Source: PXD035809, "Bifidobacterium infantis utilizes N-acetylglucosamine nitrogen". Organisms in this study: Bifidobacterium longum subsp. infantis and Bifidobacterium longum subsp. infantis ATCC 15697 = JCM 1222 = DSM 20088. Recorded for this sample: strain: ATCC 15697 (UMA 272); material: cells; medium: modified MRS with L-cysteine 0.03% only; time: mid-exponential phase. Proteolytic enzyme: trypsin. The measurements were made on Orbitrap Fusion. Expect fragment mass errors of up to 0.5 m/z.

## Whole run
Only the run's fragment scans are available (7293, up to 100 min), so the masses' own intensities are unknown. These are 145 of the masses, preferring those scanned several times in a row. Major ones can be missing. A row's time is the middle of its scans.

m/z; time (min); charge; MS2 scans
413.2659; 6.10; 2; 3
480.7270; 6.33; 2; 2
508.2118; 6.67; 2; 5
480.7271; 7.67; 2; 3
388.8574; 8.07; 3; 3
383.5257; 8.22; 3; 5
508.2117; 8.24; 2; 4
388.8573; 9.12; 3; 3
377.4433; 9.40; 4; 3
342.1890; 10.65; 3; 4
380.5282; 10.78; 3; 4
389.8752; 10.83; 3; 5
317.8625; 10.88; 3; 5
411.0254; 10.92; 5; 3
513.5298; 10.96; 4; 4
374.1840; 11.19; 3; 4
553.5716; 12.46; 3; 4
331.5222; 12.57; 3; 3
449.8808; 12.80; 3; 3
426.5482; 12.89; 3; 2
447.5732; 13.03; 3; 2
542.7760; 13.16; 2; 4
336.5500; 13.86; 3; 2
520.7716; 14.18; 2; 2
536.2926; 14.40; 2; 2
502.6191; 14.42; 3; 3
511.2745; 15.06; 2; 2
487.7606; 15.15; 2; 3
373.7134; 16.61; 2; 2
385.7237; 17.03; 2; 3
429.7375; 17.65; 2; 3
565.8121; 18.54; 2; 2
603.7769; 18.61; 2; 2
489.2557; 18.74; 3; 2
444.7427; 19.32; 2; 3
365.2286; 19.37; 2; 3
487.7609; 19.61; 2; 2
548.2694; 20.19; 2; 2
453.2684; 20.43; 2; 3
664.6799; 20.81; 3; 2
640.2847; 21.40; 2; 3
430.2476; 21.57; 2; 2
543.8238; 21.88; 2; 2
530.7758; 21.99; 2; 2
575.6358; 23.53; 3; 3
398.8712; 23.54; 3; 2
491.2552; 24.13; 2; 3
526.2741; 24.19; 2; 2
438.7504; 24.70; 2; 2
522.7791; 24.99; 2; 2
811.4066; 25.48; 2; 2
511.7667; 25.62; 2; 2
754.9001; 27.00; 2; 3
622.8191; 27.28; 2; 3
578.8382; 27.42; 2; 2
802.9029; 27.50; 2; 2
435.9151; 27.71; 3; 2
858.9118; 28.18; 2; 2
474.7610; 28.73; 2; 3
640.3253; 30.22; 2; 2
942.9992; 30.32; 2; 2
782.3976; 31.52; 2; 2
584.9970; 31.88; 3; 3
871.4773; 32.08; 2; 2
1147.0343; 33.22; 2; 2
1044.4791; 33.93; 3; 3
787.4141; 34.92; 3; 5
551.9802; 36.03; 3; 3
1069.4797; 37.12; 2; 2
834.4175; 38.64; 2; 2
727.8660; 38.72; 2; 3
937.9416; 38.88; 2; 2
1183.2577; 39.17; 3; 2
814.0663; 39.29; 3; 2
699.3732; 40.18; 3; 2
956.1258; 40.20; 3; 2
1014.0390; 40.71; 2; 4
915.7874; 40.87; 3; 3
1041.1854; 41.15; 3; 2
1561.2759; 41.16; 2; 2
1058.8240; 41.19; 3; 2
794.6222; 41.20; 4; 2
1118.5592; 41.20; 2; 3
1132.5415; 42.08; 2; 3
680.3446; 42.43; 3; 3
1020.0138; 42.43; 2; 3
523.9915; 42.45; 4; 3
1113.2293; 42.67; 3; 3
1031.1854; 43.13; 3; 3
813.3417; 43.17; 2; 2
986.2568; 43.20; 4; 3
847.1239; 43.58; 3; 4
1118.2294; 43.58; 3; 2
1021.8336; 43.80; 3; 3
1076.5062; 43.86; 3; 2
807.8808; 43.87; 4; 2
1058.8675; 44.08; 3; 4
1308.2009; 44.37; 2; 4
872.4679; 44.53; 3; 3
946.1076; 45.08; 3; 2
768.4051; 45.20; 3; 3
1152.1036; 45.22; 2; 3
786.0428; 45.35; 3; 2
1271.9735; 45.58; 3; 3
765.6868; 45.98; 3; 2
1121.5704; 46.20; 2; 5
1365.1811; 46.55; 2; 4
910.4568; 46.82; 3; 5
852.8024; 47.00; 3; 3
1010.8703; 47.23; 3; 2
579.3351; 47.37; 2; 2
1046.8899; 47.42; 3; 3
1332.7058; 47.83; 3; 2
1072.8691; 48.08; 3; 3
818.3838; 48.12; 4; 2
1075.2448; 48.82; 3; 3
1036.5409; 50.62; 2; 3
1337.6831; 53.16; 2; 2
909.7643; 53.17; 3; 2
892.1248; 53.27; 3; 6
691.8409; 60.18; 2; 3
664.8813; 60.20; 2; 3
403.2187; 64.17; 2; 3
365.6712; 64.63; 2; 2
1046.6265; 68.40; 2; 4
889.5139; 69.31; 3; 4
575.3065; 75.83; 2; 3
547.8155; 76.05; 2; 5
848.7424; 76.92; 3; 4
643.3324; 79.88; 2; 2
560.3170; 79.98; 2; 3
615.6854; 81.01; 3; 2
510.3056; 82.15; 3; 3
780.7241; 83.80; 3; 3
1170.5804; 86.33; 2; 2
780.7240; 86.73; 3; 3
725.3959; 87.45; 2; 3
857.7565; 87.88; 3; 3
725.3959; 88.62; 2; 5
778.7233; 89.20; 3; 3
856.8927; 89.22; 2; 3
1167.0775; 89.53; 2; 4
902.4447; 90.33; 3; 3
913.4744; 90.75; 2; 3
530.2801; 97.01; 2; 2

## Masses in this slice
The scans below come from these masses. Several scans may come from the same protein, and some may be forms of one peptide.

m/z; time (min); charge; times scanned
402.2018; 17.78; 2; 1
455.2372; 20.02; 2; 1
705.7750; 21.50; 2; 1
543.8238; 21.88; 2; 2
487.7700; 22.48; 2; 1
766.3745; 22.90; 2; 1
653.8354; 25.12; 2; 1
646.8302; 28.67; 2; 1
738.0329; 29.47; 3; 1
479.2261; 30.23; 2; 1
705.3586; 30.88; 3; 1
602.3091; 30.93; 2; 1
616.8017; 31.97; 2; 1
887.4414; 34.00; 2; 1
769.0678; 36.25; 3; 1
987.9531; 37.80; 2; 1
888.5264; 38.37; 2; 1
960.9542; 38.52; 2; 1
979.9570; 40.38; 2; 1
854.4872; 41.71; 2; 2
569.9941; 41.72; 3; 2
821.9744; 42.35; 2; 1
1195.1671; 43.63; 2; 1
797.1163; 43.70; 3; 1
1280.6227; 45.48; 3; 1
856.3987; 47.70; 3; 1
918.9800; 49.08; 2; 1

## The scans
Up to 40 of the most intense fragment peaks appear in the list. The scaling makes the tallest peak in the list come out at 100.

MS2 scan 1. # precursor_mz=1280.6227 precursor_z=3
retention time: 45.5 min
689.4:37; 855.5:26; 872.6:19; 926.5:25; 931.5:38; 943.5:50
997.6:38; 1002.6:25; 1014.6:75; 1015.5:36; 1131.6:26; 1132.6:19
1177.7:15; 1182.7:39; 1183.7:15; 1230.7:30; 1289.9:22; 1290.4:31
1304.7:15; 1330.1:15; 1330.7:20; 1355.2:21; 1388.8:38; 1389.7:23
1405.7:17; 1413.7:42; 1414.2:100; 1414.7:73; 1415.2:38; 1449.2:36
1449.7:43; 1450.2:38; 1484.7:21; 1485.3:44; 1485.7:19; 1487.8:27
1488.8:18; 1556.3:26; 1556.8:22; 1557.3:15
Matched peaks:
y6 689.4
b8-NH3 855.5
b8 872.6
y8 931.5
b9 943.5
b10-NH3 997.6
y9 1002.6
b10 1014.6
b10 13C 1015.5
y10 1131.6
y10 13C 1132.6
b12 1182.7
b12 13C 1183.7
y11 1230.7
b27++ 1355.2
y13 1388.8
y13 13C 1389.7
y27++ 1413.7
y28++ 1449.2
y29++ 1484.7
y14 1487.8
y14 13C 1488.8
Proposed sequence: FVLNELGVAAPAPEESEDENAAVVSAVEAELGSDWPK
Estimated confidence: 90%
Competing matches: none
Protein: Ketosynthase family 3 (KS3) domain-containing protein (Blon_2284, B7GNI6)

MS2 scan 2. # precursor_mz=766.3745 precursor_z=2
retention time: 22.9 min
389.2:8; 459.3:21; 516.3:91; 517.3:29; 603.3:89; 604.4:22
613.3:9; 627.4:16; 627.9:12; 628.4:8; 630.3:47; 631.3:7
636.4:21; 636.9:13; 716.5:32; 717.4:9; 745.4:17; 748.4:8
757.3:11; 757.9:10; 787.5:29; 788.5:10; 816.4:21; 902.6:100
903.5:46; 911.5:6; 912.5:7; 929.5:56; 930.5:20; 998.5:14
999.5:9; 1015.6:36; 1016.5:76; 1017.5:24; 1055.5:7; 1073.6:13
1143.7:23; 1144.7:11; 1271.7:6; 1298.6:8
Matched peaks:
b3 389.2
y4 459.3
y5 516.3
b4 517.3
y6 603.3
y6 13C 604.4
b5-NH3 613.3
y12-H2O++ 627.4
b5 630.3
b5 13C 631.3
y12++ 636.4
y7 716.5
b6 745.4
parent-H2O++ 757.3
y8 787.5
y8 13C 788.5
b7 816.4
y9 902.6
y9 13C 903.5
b8-H2O 911.5
b8-NH3 912.5
b8 929.5
b8 13C 930.5
b9-H2O 998.5
y10 1015.6
b9 1016.5
b9 13C 1017.5
b10-H2O 1055.5
b10 1073.6
y11 1143.7
y11 13C 1144.7
y12 1271.7
b12 1298.6
Proposed sequence: MEQQIDALSGPQSK
Estimated confidence: 99%
Competing matches: none
Protein: Polyribonucleotide nucleotidyltransferase (pnp, B7GNH2)

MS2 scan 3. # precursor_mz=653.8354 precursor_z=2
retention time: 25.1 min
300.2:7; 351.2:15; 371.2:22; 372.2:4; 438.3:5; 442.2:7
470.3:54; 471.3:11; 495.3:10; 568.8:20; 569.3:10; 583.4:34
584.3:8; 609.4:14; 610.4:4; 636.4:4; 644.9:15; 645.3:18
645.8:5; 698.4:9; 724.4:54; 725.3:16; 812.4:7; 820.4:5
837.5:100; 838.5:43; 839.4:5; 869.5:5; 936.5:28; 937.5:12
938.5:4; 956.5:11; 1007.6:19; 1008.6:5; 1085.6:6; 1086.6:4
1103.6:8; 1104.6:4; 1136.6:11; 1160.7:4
Matched peaks:
b3 300.2
y3 351.2
b4 371.2
b4 13C 372.2
y4 438.3
a5 442.2
b5 470.3
b5 13C 471.3
y5 495.3
y11++ 568.8
b6 583.4
b6 13C 584.3
y6 609.4
y6 13C 610.4
parent-H2O++ 644.9
b7 698.4
y7 724.4
y7 13C 725.3
b8 812.4
y8-NH3 820.4
y8 837.5
y8 13C 838.5
b9 869.5
y9 936.5
y9 13C 937.5
b10 956.5
y10 1007.6
y10 13C 1008.6
b11-H2O 1085.6
b11 1103.6
b11 13C 1104.6
y11 1136.6
b12 1160.7
Proposed sequence: AVEAVIDNGSFGK
Estimated confidence: 99%
Competing matches: none
Protein: Polyribonucleotide nucleotidyltransferase (pnp, B7GNH2)

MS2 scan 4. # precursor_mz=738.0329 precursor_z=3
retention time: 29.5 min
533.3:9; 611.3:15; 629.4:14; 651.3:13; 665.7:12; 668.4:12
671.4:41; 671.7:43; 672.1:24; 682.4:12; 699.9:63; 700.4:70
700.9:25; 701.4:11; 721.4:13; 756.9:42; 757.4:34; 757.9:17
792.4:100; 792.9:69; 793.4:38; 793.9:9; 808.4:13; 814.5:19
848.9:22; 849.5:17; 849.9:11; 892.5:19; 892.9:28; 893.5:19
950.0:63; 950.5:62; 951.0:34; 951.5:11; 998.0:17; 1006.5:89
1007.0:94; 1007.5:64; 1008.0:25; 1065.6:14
Matched peaks:
y10++ 533.3
b6-H2O 611.3
b6 629.4
y12++ 651.3
y19+++ 671.7
b7-H2O 682.4
y13++ 699.9
y14++ 756.9
y15++ 792.4
b8 814.5
y16++ 848.9
y17++ 892.5
b9-H2O 893.5
y18++ 950.0
y19++ 1006.5
y10 1065.6
Proposed sequence: SIIDSIANPHVPEAGETYNGK
Estimated confidence: 90%
Competing matches: none
Protein: Polyribonucleotide nucleotidyltransferase (pnp, B7GNH2)

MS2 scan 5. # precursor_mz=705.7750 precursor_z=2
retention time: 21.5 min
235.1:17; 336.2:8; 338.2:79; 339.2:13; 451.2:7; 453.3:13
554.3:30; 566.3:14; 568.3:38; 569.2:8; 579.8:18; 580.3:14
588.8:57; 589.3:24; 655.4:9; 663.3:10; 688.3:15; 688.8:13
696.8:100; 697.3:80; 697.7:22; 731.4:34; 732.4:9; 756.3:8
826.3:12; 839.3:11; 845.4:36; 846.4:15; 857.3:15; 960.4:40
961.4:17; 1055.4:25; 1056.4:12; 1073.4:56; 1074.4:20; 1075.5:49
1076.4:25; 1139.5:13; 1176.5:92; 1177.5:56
Matched peaks:
b2 235.1
b3 336.2
y2 338.2
b4 451.2
y3 453.3
b5 566.3
y4 568.3
y4 13C 569.2
y9-H2O++ 579.8
y9++ 588.8
b6-NH3 663.3
parent-H2O++ 696.8
y5 731.4
y5 13C 732.4
b7-NH3 826.3
y6 845.4
y6 13C 846.4
y7 960.4
y7 13C 961.4
b9-H2O 1055.4
b9 1073.4
b9 13C 1074.4
y8 1075.5
y8 13C 1076.4
y9 1176.5
y9 13C 1177.5
Proposed sequence: YATDDNYDDYR
Estimated confidence: 99%
Competing matches: none
Protein: Polyribonucleotide nucleotidyltransferase (pnp, B7GNH2)

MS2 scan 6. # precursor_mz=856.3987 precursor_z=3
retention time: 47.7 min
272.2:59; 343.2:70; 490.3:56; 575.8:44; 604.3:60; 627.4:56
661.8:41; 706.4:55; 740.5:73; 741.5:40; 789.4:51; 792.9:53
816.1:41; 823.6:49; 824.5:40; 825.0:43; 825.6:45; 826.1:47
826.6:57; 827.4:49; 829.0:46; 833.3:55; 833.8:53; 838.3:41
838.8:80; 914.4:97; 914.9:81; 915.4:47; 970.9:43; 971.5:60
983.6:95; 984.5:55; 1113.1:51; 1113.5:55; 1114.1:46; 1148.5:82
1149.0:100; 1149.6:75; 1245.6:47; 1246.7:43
Matched peaks:
y2 272.2
y3 343.2
y4 490.3
y11++ 604.3
b6 627.4
y12++ 661.8
y6 706.4
b7 740.5
b7 13C 741.5
y14++ 792.9
y16++ 914.4
y17++ 970.9
b9 983.6
b9 13C 984.5
b20++ 1113.1
b21++ 1148.5
b11 1245.6
b11 13C 1246.7
Proposed sequence: ATILEVINEC[+45.9877]IDGPAEM[+15.9949]SEFAPR
Estimated confidence: 90%
Competing matches: none
Protein: Polyribonucleotide nucleotidyltransferase (pnp, B7GNH2)

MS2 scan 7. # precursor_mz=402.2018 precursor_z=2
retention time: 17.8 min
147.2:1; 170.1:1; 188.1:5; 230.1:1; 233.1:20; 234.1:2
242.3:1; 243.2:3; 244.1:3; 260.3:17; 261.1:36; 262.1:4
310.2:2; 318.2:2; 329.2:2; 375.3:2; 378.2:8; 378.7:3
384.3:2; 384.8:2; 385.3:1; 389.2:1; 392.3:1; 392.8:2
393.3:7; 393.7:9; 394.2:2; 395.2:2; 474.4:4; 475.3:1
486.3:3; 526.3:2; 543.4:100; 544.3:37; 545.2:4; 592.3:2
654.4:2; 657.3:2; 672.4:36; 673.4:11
Matched peaks:
y1 147.2
a2 233.1
b2-H2O 243.2
y2 260.3
b2 261.1
b3 318.2
parent-H2O++ 393.3
y4 486.3
y5 543.4
b6 657.3
y6 672.4
y6 13C 673.4
Proposed sequence: MEGPEIK
Estimated confidence: 99%
Competing matches: none
Protein: Polyribonucleotide nucleotidyltransferase (pnp, B7GNH2)

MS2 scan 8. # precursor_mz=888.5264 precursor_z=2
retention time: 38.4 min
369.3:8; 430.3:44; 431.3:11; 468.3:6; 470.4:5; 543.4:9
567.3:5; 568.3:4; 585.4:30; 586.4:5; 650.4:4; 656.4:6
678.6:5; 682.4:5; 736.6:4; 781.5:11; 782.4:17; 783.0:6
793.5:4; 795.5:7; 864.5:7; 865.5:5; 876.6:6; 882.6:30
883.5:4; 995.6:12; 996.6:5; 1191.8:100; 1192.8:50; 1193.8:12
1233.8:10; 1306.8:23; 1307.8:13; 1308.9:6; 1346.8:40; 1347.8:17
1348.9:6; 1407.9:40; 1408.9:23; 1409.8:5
Matched peaks:
b4 369.3
y4 430.3
y4 13C 431.3
b5 470.4
y5 543.4
b6-H2O 567.3
b6 585.4
b6 13C 586.4
y6 656.4
b7 682.4
b8 781.5
y15++ 782.4
y8-H2O 864.5
b9-H2O 876.6
y8 882.6
y8 13C 883.5
y9 995.6
y9 13C 996.6
y11 1191.8
y11 13C 1192.8
b12 1233.8
y12 1306.8
y12 13C 1307.8
b13 1346.8
b13 13C 1347.8
y13 1407.9
y13 13C 1408.9
Proposed sequence: VLGVTDPVIPELLPVSK
Estimated confidence: 99%
Competing matches: none
Protein: Alanine--tRNA ligase (alaS, A0A0M3T6S3)

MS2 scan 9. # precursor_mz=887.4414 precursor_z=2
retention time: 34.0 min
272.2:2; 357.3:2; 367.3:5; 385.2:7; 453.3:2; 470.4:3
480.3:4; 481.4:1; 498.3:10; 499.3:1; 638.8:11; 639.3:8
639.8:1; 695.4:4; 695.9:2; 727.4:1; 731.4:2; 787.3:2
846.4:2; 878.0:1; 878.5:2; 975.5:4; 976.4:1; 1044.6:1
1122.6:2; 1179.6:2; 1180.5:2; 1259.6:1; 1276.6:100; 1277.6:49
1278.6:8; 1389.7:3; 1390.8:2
Matched peaks:
a4 357.3
b4-H2O 367.3
b4 385.2
a5 470.4
b5-H2O 480.3
b5-H2O 13C 481.4
b5 498.3
b5 13C 499.3
y11++ 638.8
y12++ 695.4
y6 731.4
y7 846.4
y8 975.5
y8 13C 976.4
y11 1276.6
y11 13C 1277.6
y12 1389.7
y12 13C 1390.8
Proposed sequence: ISLAIPGFEDQENNAR
Estimated confidence: 99%
Competing matches: none
Protein: Polyribonucleotide nucleotidyltransferase (pnp, B7GNH2)

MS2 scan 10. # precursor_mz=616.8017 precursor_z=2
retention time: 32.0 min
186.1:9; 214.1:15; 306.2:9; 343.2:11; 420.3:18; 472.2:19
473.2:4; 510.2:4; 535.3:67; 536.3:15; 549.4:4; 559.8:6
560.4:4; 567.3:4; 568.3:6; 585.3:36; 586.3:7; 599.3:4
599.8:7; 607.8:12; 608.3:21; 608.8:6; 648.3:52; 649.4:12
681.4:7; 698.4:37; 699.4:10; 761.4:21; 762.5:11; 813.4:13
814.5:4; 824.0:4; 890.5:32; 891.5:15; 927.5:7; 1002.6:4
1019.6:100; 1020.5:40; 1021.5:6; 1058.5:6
Matched peaks:
a2 186.1
b2 214.1
y2 306.2
b3 343.2
y3 420.3
b4 472.2
b4 13C 473.2
y8++ 510.2
y4 535.3
y4 13C 536.3
y9++ 559.8
b5-H2O 567.3
b5-NH3 568.3
b5 585.3
b5 13C 586.3
parent-H2O++ 607.8
y5 648.3
y5 13C 649.4
b6-NH3 681.4
b6 698.4
b6 13C 699.4
y6 761.4
y6 13C 762.5
b7 813.4
b7 13C 814.5
y7 890.5
y7 13C 891.5
b8 927.5
y8-NH3 1002.6
y8 1019.6
y8 13C 1020.5
b9 1058.5
Proposed sequence: NVEELLDNMR
Estimated confidence: 99%
Competing matches: none
Protein: L-fuconate dehydratase (Blon_2340, B7GNP2)

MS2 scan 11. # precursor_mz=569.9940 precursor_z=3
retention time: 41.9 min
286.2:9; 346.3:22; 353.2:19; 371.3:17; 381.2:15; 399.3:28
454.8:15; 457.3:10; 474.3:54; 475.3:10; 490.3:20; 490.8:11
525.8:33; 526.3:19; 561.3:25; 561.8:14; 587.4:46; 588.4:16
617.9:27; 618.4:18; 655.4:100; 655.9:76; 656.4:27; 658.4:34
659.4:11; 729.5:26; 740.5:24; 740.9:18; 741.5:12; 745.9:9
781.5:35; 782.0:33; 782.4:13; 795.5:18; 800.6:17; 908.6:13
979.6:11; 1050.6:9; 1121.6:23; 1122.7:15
Matched peaks:
b3 286.2
y3 346.3
a4 371.3
b4-H2O 381.2
b4 399.3
b9++ 454.8
y4-NH3 or y9++ 457.3
y4 474.3
y4 13C 475.3
b10++ 490.3
b11++ 525.8
b12++ 561.3
y5 587.4
y5 13C 588.4
b13++ 617.9
y13++ 655.4
y6 658.4
y6 13C 659.4
y7 729.5
y15++ 740.5
b15++ 745.9
b16++ 781.5
b8 795.5
y8 800.6
b9 908.6
b10 979.6
b11 1050.6
b12 1121.6
b12 13C 1122.7
Proposed sequence: LDGIPADILAAALQQAK
Estimated confidence: 99%
Competing matches: none
Protein: Polyribonucleotide nucleotidyltransferase (pnp, B7GNH2)

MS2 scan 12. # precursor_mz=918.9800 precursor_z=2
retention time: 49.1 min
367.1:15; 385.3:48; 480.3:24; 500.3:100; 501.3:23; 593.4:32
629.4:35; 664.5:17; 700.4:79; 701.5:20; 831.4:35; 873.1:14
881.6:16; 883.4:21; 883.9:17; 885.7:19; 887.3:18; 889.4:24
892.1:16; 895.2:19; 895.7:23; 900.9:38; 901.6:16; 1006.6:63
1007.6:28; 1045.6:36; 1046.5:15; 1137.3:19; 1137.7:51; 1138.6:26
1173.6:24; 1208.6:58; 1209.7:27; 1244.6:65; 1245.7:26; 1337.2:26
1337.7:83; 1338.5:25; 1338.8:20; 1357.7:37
Matched peaks:
b4 367.1
y3 385.3
b5 480.3
y4 500.3
y4 13C 501.3
b6 593.4
y5 629.4
b7 664.5
y6 700.4
y6 13C 701.5
y7 831.4
b10 1006.6
b10 13C 1007.6
y9 1045.6
y9 13C 1046.5
b11 1137.7
b11 13C 1138.6
y10 1173.6
b12 1208.6
b12 13C 1209.7
y11 1244.6
y11 13C 1245.7
b13 1337.7
y12 1357.7
Proposed sequence: [-17.0265]-QLAAIIAQDVMAEDPIR
Estimated confidence: 99%
Competing matches: none
Protein: Bifunctional glutamine synthetase adenylyltransferase/adenylyl-removing enzyme (glnE, B7GRV5)

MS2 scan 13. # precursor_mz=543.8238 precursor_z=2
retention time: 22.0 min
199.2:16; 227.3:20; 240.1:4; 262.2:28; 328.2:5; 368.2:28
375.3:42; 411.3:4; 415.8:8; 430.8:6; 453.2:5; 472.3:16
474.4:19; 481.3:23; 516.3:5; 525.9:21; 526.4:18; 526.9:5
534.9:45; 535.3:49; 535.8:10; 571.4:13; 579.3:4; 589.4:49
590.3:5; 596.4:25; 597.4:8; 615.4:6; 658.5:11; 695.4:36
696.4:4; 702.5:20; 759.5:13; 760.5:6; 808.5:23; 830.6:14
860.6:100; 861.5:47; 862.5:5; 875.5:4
Matched peaks:
a2 199.2
b2 227.3
b3 328.2
y3 375.3
b4-H2O 411.3
y8++ 430.8
y4 472.3
b5 516.3
parent-H2O++ 534.9
y5 571.4
b6 615.4
y6 658.5
y7 759.5
y7 13C 760.5
y8 860.6
y8 13C 861.5
Proposed sequence: IITTSVPVEK
Estimated confidence: 99%
Competing matches: none
Protein: Polyribonucleotide nucleotidyltransferase (pnp, B7GNH2)

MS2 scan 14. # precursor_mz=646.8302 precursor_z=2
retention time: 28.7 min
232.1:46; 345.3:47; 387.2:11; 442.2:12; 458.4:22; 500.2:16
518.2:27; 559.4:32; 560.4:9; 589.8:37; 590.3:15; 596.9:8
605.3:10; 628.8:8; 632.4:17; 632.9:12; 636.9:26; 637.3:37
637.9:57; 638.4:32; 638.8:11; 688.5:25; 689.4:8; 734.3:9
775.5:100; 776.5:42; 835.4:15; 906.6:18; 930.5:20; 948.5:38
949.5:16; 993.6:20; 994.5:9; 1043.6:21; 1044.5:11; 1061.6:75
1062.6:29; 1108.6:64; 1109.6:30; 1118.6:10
Matched peaks:
y2 232.1
y3 345.3
b4 387.2
y4 458.4
b5-H2O 500.2
b5 518.2
y5 559.4
y5 13C 560.4
b6 605.3
parent-H2O++ 637.9
y6 688.5
y6 13C 689.4
b7 734.3
y7 775.5
y7 13C 776.5
b8 835.4
y8 906.6
b9-H2O 930.5
b9 948.5
b9 13C 949.5
y9 993.6
y9 13C 994.5
b10-H2O 1043.6
b10-H2O 13C 1044.5
b10 1061.6
b10 13C 1062.6
y10 1108.6
y10 13C 1109.6
b11 1118.6
Proposed sequence: AIDSMSETLIGR
Estimated confidence: 99%
Competing matches: none
Protein: L-fuconate dehydratase (Blon_2340, B7GNP2)

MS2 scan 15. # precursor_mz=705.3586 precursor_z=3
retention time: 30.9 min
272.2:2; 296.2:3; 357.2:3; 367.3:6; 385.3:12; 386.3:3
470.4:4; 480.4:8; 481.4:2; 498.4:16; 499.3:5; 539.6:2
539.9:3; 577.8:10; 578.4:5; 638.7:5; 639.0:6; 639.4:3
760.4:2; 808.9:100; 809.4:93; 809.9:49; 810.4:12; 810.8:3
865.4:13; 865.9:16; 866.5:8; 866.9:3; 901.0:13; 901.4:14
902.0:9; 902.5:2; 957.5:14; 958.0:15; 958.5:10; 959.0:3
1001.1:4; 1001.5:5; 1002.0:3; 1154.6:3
Relative to scan 9, this peptide measures about 340.19 Da heavier. Shared peaks include scan 9's b4 and b5. Shifted by that mass, divided by the ion's charge: that scan's y11++ to 808.9 (y14++ here), y12++ to 865.4 (y15++ here).
Matched peaks:
b3-H2O 296.2
a4 357.2
b4-H2O 367.3
b4 385.3
b4 13C 386.3
a5 470.4
b5-H2O 480.4
b5-H2O 13C 481.4
b5 498.4
b5 13C 499.3
y17+++ 639.0
y13++ 760.4
y14++ 808.9
y15++ 865.4
y16++ 901.0
y17++ 957.5
y18++ 1001.1
b11-NH3 1154.6
Proposed sequence: ISLAIPGFEDQENNARPSR
Estimated confidence: 90%
Competing matches: none
Protein: Polyribonucleotide nucleotidyltransferase (pnp, B7GNH2)

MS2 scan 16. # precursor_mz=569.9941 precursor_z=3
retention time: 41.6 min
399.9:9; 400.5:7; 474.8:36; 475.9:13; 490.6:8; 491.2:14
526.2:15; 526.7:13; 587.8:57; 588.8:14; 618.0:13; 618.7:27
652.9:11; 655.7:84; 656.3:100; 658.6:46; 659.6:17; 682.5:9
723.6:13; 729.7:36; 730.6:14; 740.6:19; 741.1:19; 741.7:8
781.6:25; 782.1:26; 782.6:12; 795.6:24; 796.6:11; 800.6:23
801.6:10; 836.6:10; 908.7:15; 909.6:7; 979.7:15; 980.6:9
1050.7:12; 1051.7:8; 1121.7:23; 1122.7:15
The same precursor as scan 11 and at about the same time. Shared peaks include scan 11's b13++, b16++, y5, y6, y7, y8, y13++ and y15++.
Matched peaks:
b10++ 490.6
b11++ 526.2
y5 587.8
y5 13C 588.8
b13++ 618.0
y13++ 655.7
y6 658.6
y6 13C 659.6
b7 682.5
y7 729.7
y7 13C 730.6
y15++ 740.6
b16++ 781.6
b8 795.6
b8 13C 796.6
y8 800.6
y8 13C 801.6
b9 908.7
b9 13C 909.6
b10 979.7
b10 13C 980.6
b11 1050.7
b11 13C 1051.7
b12 1121.7
b12 13C 1122.7
Proposed sequence: LDGIPADILAAALQQAK
Estimated confidence: 99%
Competing matches: none
Protein: Polyribonucleotide nucleotidyltransferase (pnp, B7GNH2)

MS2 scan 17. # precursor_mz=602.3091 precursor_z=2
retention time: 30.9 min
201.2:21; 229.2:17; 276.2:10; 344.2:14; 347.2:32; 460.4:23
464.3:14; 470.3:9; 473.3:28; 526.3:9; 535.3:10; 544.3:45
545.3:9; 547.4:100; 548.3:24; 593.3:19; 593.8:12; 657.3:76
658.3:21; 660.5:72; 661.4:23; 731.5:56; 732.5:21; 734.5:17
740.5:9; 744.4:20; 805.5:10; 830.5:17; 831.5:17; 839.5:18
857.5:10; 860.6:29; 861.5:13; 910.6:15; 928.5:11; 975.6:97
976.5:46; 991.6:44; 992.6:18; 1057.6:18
Matched peaks:
a2 201.2
b2 229.2
y2 276.2
b3 344.2
y3 347.2
y4 460.4
b4 473.3
b5-H2O 526.3
b5 544.3
b5 13C 545.3
y5 547.4
y5 13C 548.3
parent-H2O++ 593.3
b6 657.3
b6 13C 658.3
y6 660.5
y6 13C 661.4
y7 731.5
y7 13C 732.5
b7 744.4
b8-H2O 839.5
b8 857.5
y8 860.6
y8 13C 861.5
b9-H2O 910.6
b9 928.5
y9 975.6
y9 13C 976.5
b10 1057.6
Proposed sequence: DLDEALSIAEK
Estimated confidence: 99%
Competing matches: none
Protein: Polyribonucleotide nucleotidyltransferase (pnp, B7GNH2)

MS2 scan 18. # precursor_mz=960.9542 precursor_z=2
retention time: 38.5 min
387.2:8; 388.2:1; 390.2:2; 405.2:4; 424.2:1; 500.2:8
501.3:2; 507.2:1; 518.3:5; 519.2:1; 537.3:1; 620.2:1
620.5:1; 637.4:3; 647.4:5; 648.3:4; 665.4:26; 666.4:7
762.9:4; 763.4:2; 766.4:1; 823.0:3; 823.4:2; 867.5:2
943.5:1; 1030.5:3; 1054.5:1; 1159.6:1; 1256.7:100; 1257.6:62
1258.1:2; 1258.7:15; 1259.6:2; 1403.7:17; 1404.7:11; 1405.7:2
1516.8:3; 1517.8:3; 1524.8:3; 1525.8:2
Matched peaks:
b3-H2O 387.2
b3 405.2
b4-H2O 500.2
b4 518.3
b4 13C 519.2
a5 637.4
b5-H2O 647.4
b5 665.4
b5 13C 666.4
y6 766.4
y13++ 823.0
y7 867.5
y8 1030.5
b8 1054.5
y10 1256.7
y10 13C 1257.6
y11 1403.7
y11 13C 1404.7
y12 1516.8
y12 13C 1517.8
Proposed sequence: EFQLFPEYTDELYAR
Estimated confidence: 99%
Competing matches: none
Protein: Polyribonucleotide nucleotidyltransferase (pnp, B7GNH2)

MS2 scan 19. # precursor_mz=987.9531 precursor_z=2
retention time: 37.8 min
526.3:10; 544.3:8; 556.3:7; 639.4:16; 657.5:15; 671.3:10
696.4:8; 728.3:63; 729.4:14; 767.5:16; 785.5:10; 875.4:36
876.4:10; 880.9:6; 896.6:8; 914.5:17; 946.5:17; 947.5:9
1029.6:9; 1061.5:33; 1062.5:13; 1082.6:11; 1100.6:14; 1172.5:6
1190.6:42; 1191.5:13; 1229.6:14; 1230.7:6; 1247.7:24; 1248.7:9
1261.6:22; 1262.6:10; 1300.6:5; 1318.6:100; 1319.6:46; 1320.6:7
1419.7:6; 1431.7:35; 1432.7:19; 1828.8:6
Matched peaks:
b5-H2O 526.3
b5 544.3
y4 556.3
b6-H2O 639.4
b6 657.5
y5 671.3
b7-H2O 696.4
y6 728.3
y6 13C 729.4
b8-H2O 767.5
b8 785.5
y7 875.4
y7 13C 876.4
y16++ 880.9
b9-H2O 896.6
b9 914.5
y8 946.5
y8 13C 947.5
b10 1029.6
y9 1061.5
y9 13C 1062.5
b11-H2O 1082.6
b11 1100.6
y10-H2O 1172.5
y10 1190.6
y10 13C 1191.5
b12-H2O 1229.6
b12 1247.7
b12 13C 1248.7
y11 1261.6
y11 13C 1262.6
y12-H2O 1300.6
y12 1318.6
y12 13C 1319.6
b14 1419.7
y13 1431.7
y13 13C 1432.7
b17 1828.8
Proposed sequence: TLTDILGAEDAFGDM[+15.9949]DFK
Estimated confidence: 99%
Competing matches: none
Protein: Polyribonucleotide nucleotidyltransferase (pnp, B7GNH2)

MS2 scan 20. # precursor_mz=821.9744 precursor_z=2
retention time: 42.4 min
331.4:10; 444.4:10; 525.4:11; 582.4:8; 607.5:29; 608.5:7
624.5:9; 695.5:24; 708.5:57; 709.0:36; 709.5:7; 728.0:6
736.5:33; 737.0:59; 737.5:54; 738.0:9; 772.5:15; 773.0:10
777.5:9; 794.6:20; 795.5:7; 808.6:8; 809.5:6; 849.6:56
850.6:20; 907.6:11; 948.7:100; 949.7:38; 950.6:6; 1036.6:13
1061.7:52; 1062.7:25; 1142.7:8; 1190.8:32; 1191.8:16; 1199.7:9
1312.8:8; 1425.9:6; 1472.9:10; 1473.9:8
Matched peaks:
y3 331.4
y4 444.4
b6 582.4
y5 607.5
y5 13C 608.5
b7 695.5
y12++ 708.5
y13-H2O++ 728.0
y6 736.5
y13++ 737.0
y14++ 772.5
b8-NH3 777.5
b8 794.6
b8 13C 795.5
y7 849.6
y7 13C 850.6
b9 907.6
y8 948.7
y8 13C 949.7
b10 1036.6
y9 1061.7
y9 13C 1062.7
y10 1190.8
y10 13C 1191.8
b11 1199.7
b12 1312.8
b13 1425.9
y13 1472.9
y13 13C 1473.9
Proposed sequence: VAGPQEIVLEYLLAK
Estimated confidence: 99%
Competing matches: none
Protein: L-fuconate dehydratase (Blon_2340, B7GNP2)

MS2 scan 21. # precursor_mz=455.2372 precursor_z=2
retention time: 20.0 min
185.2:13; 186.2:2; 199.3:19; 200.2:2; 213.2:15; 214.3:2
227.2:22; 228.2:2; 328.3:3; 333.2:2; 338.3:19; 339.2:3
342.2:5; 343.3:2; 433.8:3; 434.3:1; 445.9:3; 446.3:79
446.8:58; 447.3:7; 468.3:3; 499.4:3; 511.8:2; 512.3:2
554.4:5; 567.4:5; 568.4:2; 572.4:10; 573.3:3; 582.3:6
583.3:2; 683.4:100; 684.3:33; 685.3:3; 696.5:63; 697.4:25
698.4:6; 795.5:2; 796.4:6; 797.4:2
Matched peaks:
a2 199.3
b2 227.2
b3 328.3
y2 338.3
y5++ 342.2
parent-H2O++ 446.3
b5-H2O 554.4
b5 572.4
b5 13C 573.3
y4 582.3
y4 13C 583.3
y5 683.4
y5 13C 684.3
y6 796.4
y6 13C 797.4
Proposed sequence: ILTEDYR
Estimated confidence: 90%
Competing matches: none
Protein: Polyribonucleotide nucleotidyltransferase (pnp, B7GNH2)

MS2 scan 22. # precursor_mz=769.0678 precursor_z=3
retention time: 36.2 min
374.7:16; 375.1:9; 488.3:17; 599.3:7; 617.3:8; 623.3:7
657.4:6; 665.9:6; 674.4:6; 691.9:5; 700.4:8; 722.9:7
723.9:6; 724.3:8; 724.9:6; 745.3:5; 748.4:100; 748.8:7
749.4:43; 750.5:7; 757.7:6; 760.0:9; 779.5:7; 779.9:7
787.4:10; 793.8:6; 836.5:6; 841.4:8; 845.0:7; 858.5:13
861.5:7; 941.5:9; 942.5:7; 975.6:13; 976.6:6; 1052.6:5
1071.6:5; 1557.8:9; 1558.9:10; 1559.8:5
Matched peaks:
y6++ 374.7
b3 375.1
y4 or b4 488.3
b5-H2O 599.3
b5 617.3
y11++ 623.3
b13++ 665.9
b6 674.4
b14++ 722.9
y13++ 724.3
y6 748.4
y14++ 760.0
b15++ 779.5
b7 787.4
b8-NH3 841.4
y16++ 845.0
b8 858.5
y7 861.5
b9-H2O 941.5
y8 975.6
y8 13C 976.6
b15 1557.8
b15 13C 1558.9
Proposed sequence: IFNLEGLATTQAANLPYGQQR
Estimated confidence: 99%
Competing matches: none
Protein: ABC transporter related (Blon_0580, B7GPG1)

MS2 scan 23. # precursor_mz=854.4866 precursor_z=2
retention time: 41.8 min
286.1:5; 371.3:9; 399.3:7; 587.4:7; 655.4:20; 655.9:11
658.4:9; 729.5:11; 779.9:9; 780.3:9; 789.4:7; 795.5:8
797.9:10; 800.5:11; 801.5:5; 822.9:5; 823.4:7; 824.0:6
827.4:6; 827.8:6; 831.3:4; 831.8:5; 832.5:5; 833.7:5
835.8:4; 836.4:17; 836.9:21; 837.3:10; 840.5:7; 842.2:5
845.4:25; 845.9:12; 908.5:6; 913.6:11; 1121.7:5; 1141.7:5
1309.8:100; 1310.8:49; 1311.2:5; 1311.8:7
The same neutral mass as scan 11, at another charge and at about the same time. Recurring here: that scan's b8, b9, b12, y5, y6, y7, y8 and y13++.
Matched peaks:
b3 286.1
a4 371.3
b4 399.3
y5 587.4
y13++ 655.4
y6 658.4
y7 729.5
b8 795.5
y16++ 797.9
y8 800.5
y8 13C 801.5
parent-H2O++ 845.4
b9 908.5
y9 913.6
b12 1121.7
y11 1141.7
y13 1309.8
y13 13C 1310.8
Proposed sequence: LDGIPADILAAALQQAK
Estimated confidence: 99%
Competing matches: none
Protein: Polyribonucleotide nucleotidyltransferase (pnp, B7GNH2)

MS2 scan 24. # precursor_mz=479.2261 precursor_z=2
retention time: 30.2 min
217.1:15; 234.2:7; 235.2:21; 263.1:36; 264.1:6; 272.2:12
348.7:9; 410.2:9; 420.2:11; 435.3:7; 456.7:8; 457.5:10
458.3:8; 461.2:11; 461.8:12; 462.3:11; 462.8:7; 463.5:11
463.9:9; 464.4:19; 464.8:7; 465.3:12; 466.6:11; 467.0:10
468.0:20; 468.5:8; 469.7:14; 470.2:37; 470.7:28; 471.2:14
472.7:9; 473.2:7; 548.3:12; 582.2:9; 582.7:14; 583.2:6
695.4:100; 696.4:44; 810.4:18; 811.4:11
Matched peaks:
y2-NH3 217.1
y2 234.2
a2 235.2
b2 263.1
b3 410.2
y3 420.2
parent-H2O++ 470.2
y4 548.3
y5 695.4
y5 13C 696.4
y6 810.4
Proposed sequence: FDFQWSK
Estimated confidence: 99%
Competing matches: none
Protein: Alanine--tRNA ligase (alaS, A0A0M3T6S3)

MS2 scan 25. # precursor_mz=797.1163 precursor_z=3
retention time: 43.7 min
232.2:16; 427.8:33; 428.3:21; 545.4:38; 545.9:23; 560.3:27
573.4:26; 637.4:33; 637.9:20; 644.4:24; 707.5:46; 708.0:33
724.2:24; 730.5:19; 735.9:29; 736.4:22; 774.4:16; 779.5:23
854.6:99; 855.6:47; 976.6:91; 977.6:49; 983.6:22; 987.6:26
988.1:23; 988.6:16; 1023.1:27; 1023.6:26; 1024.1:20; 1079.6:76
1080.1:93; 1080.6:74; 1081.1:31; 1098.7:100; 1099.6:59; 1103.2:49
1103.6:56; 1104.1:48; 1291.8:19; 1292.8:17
Matched peaks:
y2 232.2
y8++ 427.8
y5 573.4
b14-H2O++ 637.4
y6 644.4
y13++ 707.5
y8 854.6
y8 13C 855.6
b11 976.6
y9 983.6
b21++ 1023.1
b22++ 1079.6
y10 1098.7
y10 13C 1099.6
y22++ 1103.2
b14 1291.8
b14 13C 1292.8
Proposed sequence: AIPGPISVAGITTIDEPIADILGR
Estimated confidence: 90%
Competing matches: none
Protein: Ketosynthase family 3 (KS3) domain-containing protein (Blon_2284, B7GNI6)

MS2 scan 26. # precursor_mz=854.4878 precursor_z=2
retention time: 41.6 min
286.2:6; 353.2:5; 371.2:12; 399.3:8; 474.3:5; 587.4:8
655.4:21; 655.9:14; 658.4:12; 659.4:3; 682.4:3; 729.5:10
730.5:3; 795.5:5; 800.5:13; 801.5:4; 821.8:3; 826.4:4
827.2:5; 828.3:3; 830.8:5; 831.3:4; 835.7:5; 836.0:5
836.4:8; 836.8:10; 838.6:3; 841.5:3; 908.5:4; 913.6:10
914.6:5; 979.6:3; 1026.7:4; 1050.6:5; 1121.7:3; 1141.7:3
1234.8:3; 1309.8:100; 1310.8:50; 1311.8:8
The same neutral mass as scan 16, in a different charge state and at about the same time. The peaks in common include scan 16's b10, b11, b12, y5, y6, y7, y8 and y13++.
Matched peaks:
b3 286.2
a4 371.2
b4 399.3
y4 474.3
y5 587.4
y13++ 655.4
y6 658.4
y6 13C 659.4
b7 682.4
y7 729.5
y7 13C 730.5
b8 795.5
y8 800.5
y8 13C 801.5
b9 908.5
y9 913.6
y9 13C 914.6
b10 979.6
y10 1026.7
b11 1050.6
b12 1121.7
y11 1141.7
b13 1234.8
y13 1309.8
y13 13C 1310.8
Proposed sequence: LDGIPADILAAALQQAK
Estimated confidence: 99%
Competing matches: none
Protein: Polyribonucleotide nucleotidyltransferase (pnp, B7GNH2)

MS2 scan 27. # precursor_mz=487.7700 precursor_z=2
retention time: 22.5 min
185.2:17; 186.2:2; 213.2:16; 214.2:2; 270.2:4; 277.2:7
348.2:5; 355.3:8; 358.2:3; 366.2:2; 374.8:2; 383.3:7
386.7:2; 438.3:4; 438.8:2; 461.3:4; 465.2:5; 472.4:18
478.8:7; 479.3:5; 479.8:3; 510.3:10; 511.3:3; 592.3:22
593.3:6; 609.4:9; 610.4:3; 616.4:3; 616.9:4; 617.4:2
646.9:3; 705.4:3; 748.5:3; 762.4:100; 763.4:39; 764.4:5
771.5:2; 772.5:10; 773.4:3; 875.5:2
Matched peaks:
a2 185.2
b2 213.2
b3 270.2
a4 355.3
b4 383.3
y8++ 438.3
y4 461.3
parent-H2O++ 478.8
y5 592.3
y5 13C 593.3
y6 705.4
y7 762.4
y7 13C 763.4
b7 771.5
y8 875.5
Proposed sequence: VIGIMQEGK
Estimated confidence: 99%
Competing matches: none
Protein: Alanine--tRNA ligase (alaS, A0A0M3T6S3)

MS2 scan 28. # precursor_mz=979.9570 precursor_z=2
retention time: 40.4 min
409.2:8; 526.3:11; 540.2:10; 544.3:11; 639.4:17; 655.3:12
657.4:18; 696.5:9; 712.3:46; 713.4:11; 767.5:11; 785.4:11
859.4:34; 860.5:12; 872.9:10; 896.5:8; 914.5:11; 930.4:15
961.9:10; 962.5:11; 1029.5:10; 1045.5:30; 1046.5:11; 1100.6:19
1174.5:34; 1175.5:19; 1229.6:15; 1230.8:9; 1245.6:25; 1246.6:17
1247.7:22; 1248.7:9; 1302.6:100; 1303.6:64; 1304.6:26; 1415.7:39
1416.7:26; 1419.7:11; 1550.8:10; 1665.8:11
Against scan 19, this peptide measures about 15.99 Da lighter. Recurring here: that scan's b5, b6, b8, b9, b10, b11, b12 and b14. Moved by the same mass: scan 19's y4 to 540.2, y5 to 655.3, y6 to 712.3, y7 to 859.4, y8 to 930.4.
Matched peaks:
y3 409.2
b5-H2O 526.3
y4 540.2
b5 544.3
b6-H2O 639.4
y5 655.3
b6 657.4
b7-H2O 696.5
y6 712.3
y6 13C 713.4
b8-H2O 767.5
b8 785.4
y7 859.4
y7 13C 860.5
y16++ 872.9
b9-H2O 896.5
b9 914.5
y8 930.4
b10 1029.5
y9 1045.5
y9 13C 1046.5
b11 1100.6
y10 1174.5
y10 13C 1175.5
b12-H2O 1229.6
b12-H2O 13C 1230.8
y11 1245.6
y11 13C 1246.6
b12 1247.7
b12 13C 1248.7
y12 1302.6
y12 13C 1303.6
y13 1415.7
y13 13C 1416.7
b14 1419.7
b15 1550.8
b16 1665.8
Proposed sequence: TLTDILGAEDAFGDMDFK
Estimated confidence: 99%
Competing matches: none
Protein: Polyribonucleotide nucleotidyltransferase (pnp, B7GNH2)

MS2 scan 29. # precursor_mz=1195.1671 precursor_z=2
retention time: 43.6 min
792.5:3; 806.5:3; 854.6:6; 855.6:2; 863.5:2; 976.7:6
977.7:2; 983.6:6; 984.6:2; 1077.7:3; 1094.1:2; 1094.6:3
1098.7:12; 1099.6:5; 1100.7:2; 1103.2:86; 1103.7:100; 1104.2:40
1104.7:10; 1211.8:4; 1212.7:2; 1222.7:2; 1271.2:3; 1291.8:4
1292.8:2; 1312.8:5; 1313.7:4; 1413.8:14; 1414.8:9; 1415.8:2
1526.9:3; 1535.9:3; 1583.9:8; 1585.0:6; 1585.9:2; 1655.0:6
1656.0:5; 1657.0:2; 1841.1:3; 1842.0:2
The same neutral mass as scan 25, in a different charge state and at about the same time. The peaks in common include that scan's b11, b14, y8, y9, y10 and y22++.
Matched peaks:
y15++ 792.5
b9 806.5
y8 854.6
y8 13C 855.6
b10 863.5
b11 976.7
y9 983.6
y9 13C 984.6
b12 1077.7
y22-H2O++ 1094.1
y10 1098.7
y10 13C 1099.6
y22++ 1103.2
y11 1211.8
y11 13C 1212.7
b14 1291.8
b14 13C 1292.8
y12 1312.8
y12 13C 1313.7
y13 1413.8
y13 13C 1414.8
y14 1526.9
b16 1535.9
y15 1583.9
y15 13C 1585.0
y16 1655.0
y16 13C 1656.0
y18 1841.1
y18 13C 1842.0
Proposed sequence: AIPGPISVAGITTIDEPIADILGR
Estimated confidence: 99%
Competing matches: none
Protein: Ketosynthase family 3 (KS3) domain-containing protein (Blon_2284, B7GNI6)

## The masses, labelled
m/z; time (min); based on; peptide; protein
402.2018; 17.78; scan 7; MEGPEIK; pnp
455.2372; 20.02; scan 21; ILTEDYR; pnp
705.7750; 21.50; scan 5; YATDDNYDDYR; pnp
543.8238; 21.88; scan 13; IITTSVPVEK; pnp
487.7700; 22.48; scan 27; VIGIMQEGK; alaS
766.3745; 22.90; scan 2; MEQQIDALSGPQSK; pnp
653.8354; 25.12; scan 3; AVEAVIDNGSFGK; pnp
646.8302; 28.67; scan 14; AIDSMSETLIGR; L-fuconate dehydratase (B7GNP2)
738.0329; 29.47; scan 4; SIIDSIANPHVPEAGETYNGK; pnp
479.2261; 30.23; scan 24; FDFQWSK; alaS
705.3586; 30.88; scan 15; ISLAIPGFEDQENNARPSR; pnp
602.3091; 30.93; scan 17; DLDEALSIAEK; pnp
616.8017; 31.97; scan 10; NVEELLDNMR; L-fuconate dehydratase (B7GNP2)
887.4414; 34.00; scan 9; ISLAIPGFEDQENNAR; pnp
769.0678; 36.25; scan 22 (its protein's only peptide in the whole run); IFNLEGLATTQAANLPYGQQR; ABC transporter related (B7GPG1) (rests on one peptide)
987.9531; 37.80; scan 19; TLTDILGAEDAFGDM[+15.9949]DFK; pnp
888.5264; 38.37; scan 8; VLGVTDPVIPELLPVSK; alaS
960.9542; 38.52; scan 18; EFQLFPEYTDELYAR; pnp
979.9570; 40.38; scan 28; TLTDILGAEDAFGDMDFK; pnp
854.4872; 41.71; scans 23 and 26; LDGIPADILAAALQQAK; pnp
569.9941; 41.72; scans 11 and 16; LDGIPADILAAALQQAK; pnp
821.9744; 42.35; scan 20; VAGPQEIVLEYLLAK; L-fuconate dehydratase (B7GNP2)
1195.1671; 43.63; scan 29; AIPGPISVAGITTIDEPIADILGR; Ketosynthase family 3 (KS3) domain-containing protein (B7GNI6)
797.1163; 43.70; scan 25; AIPGPISVAGITTIDEPIADILGR; Ketosynthase family 3 (KS3) domain-containing protein (B7GNI6)
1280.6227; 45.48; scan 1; FVLNELGVAAPAPEESEDENAAVVSAVEAELGSDWPK; Ketosynthase family 3 (KS3) domain-containing protein (B7GNI6)
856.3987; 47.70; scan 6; ATILEVINEC[+45.9877]IDGPAEM[+15.9949]SEFAPR; pnp
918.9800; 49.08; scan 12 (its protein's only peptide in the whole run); [-17.0265]-QLAAIIAQDVMAEDPIR; glnE (rests on one peptide)

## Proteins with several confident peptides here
- Scans 1, 25 and 29: 2 peptides of Ketosynthase family 3 (KS3) domain-containing protein (Blon_2284, B7GNI6). These scans cover residues 877-900 and 2075-2111 of its 3194 residues.
- Scans 2, 3, 4, 5, 6, 7, 9, 11, 13, 15, 16, 17, 18, 19, 21, 23, 26 and 28: 14 peptides of Polyribonucleotide nucleotidyltransferase (pnp, B7GNH2). These scans cover residues 1-20, 258-272, 280-290, 340-346, 392-405, 512-529, 546-562, 566-598, 644-664, 725-743 and 881-891 of its 914 residues.
- Scans 8, 24 and 27: 3 peptides of Alanine--tRNA ligase (alaS, A0A0M3T6S3). These scans cover residues 319-335, 476-484 and 605-611 of its 892 residues.
- Scans 10, 14 and 20: 3 peptides of L-fuconate dehydratase (Blon_2340, B7GNP2). These scans cover residues 64-85 and 327-341 of its 425 residues.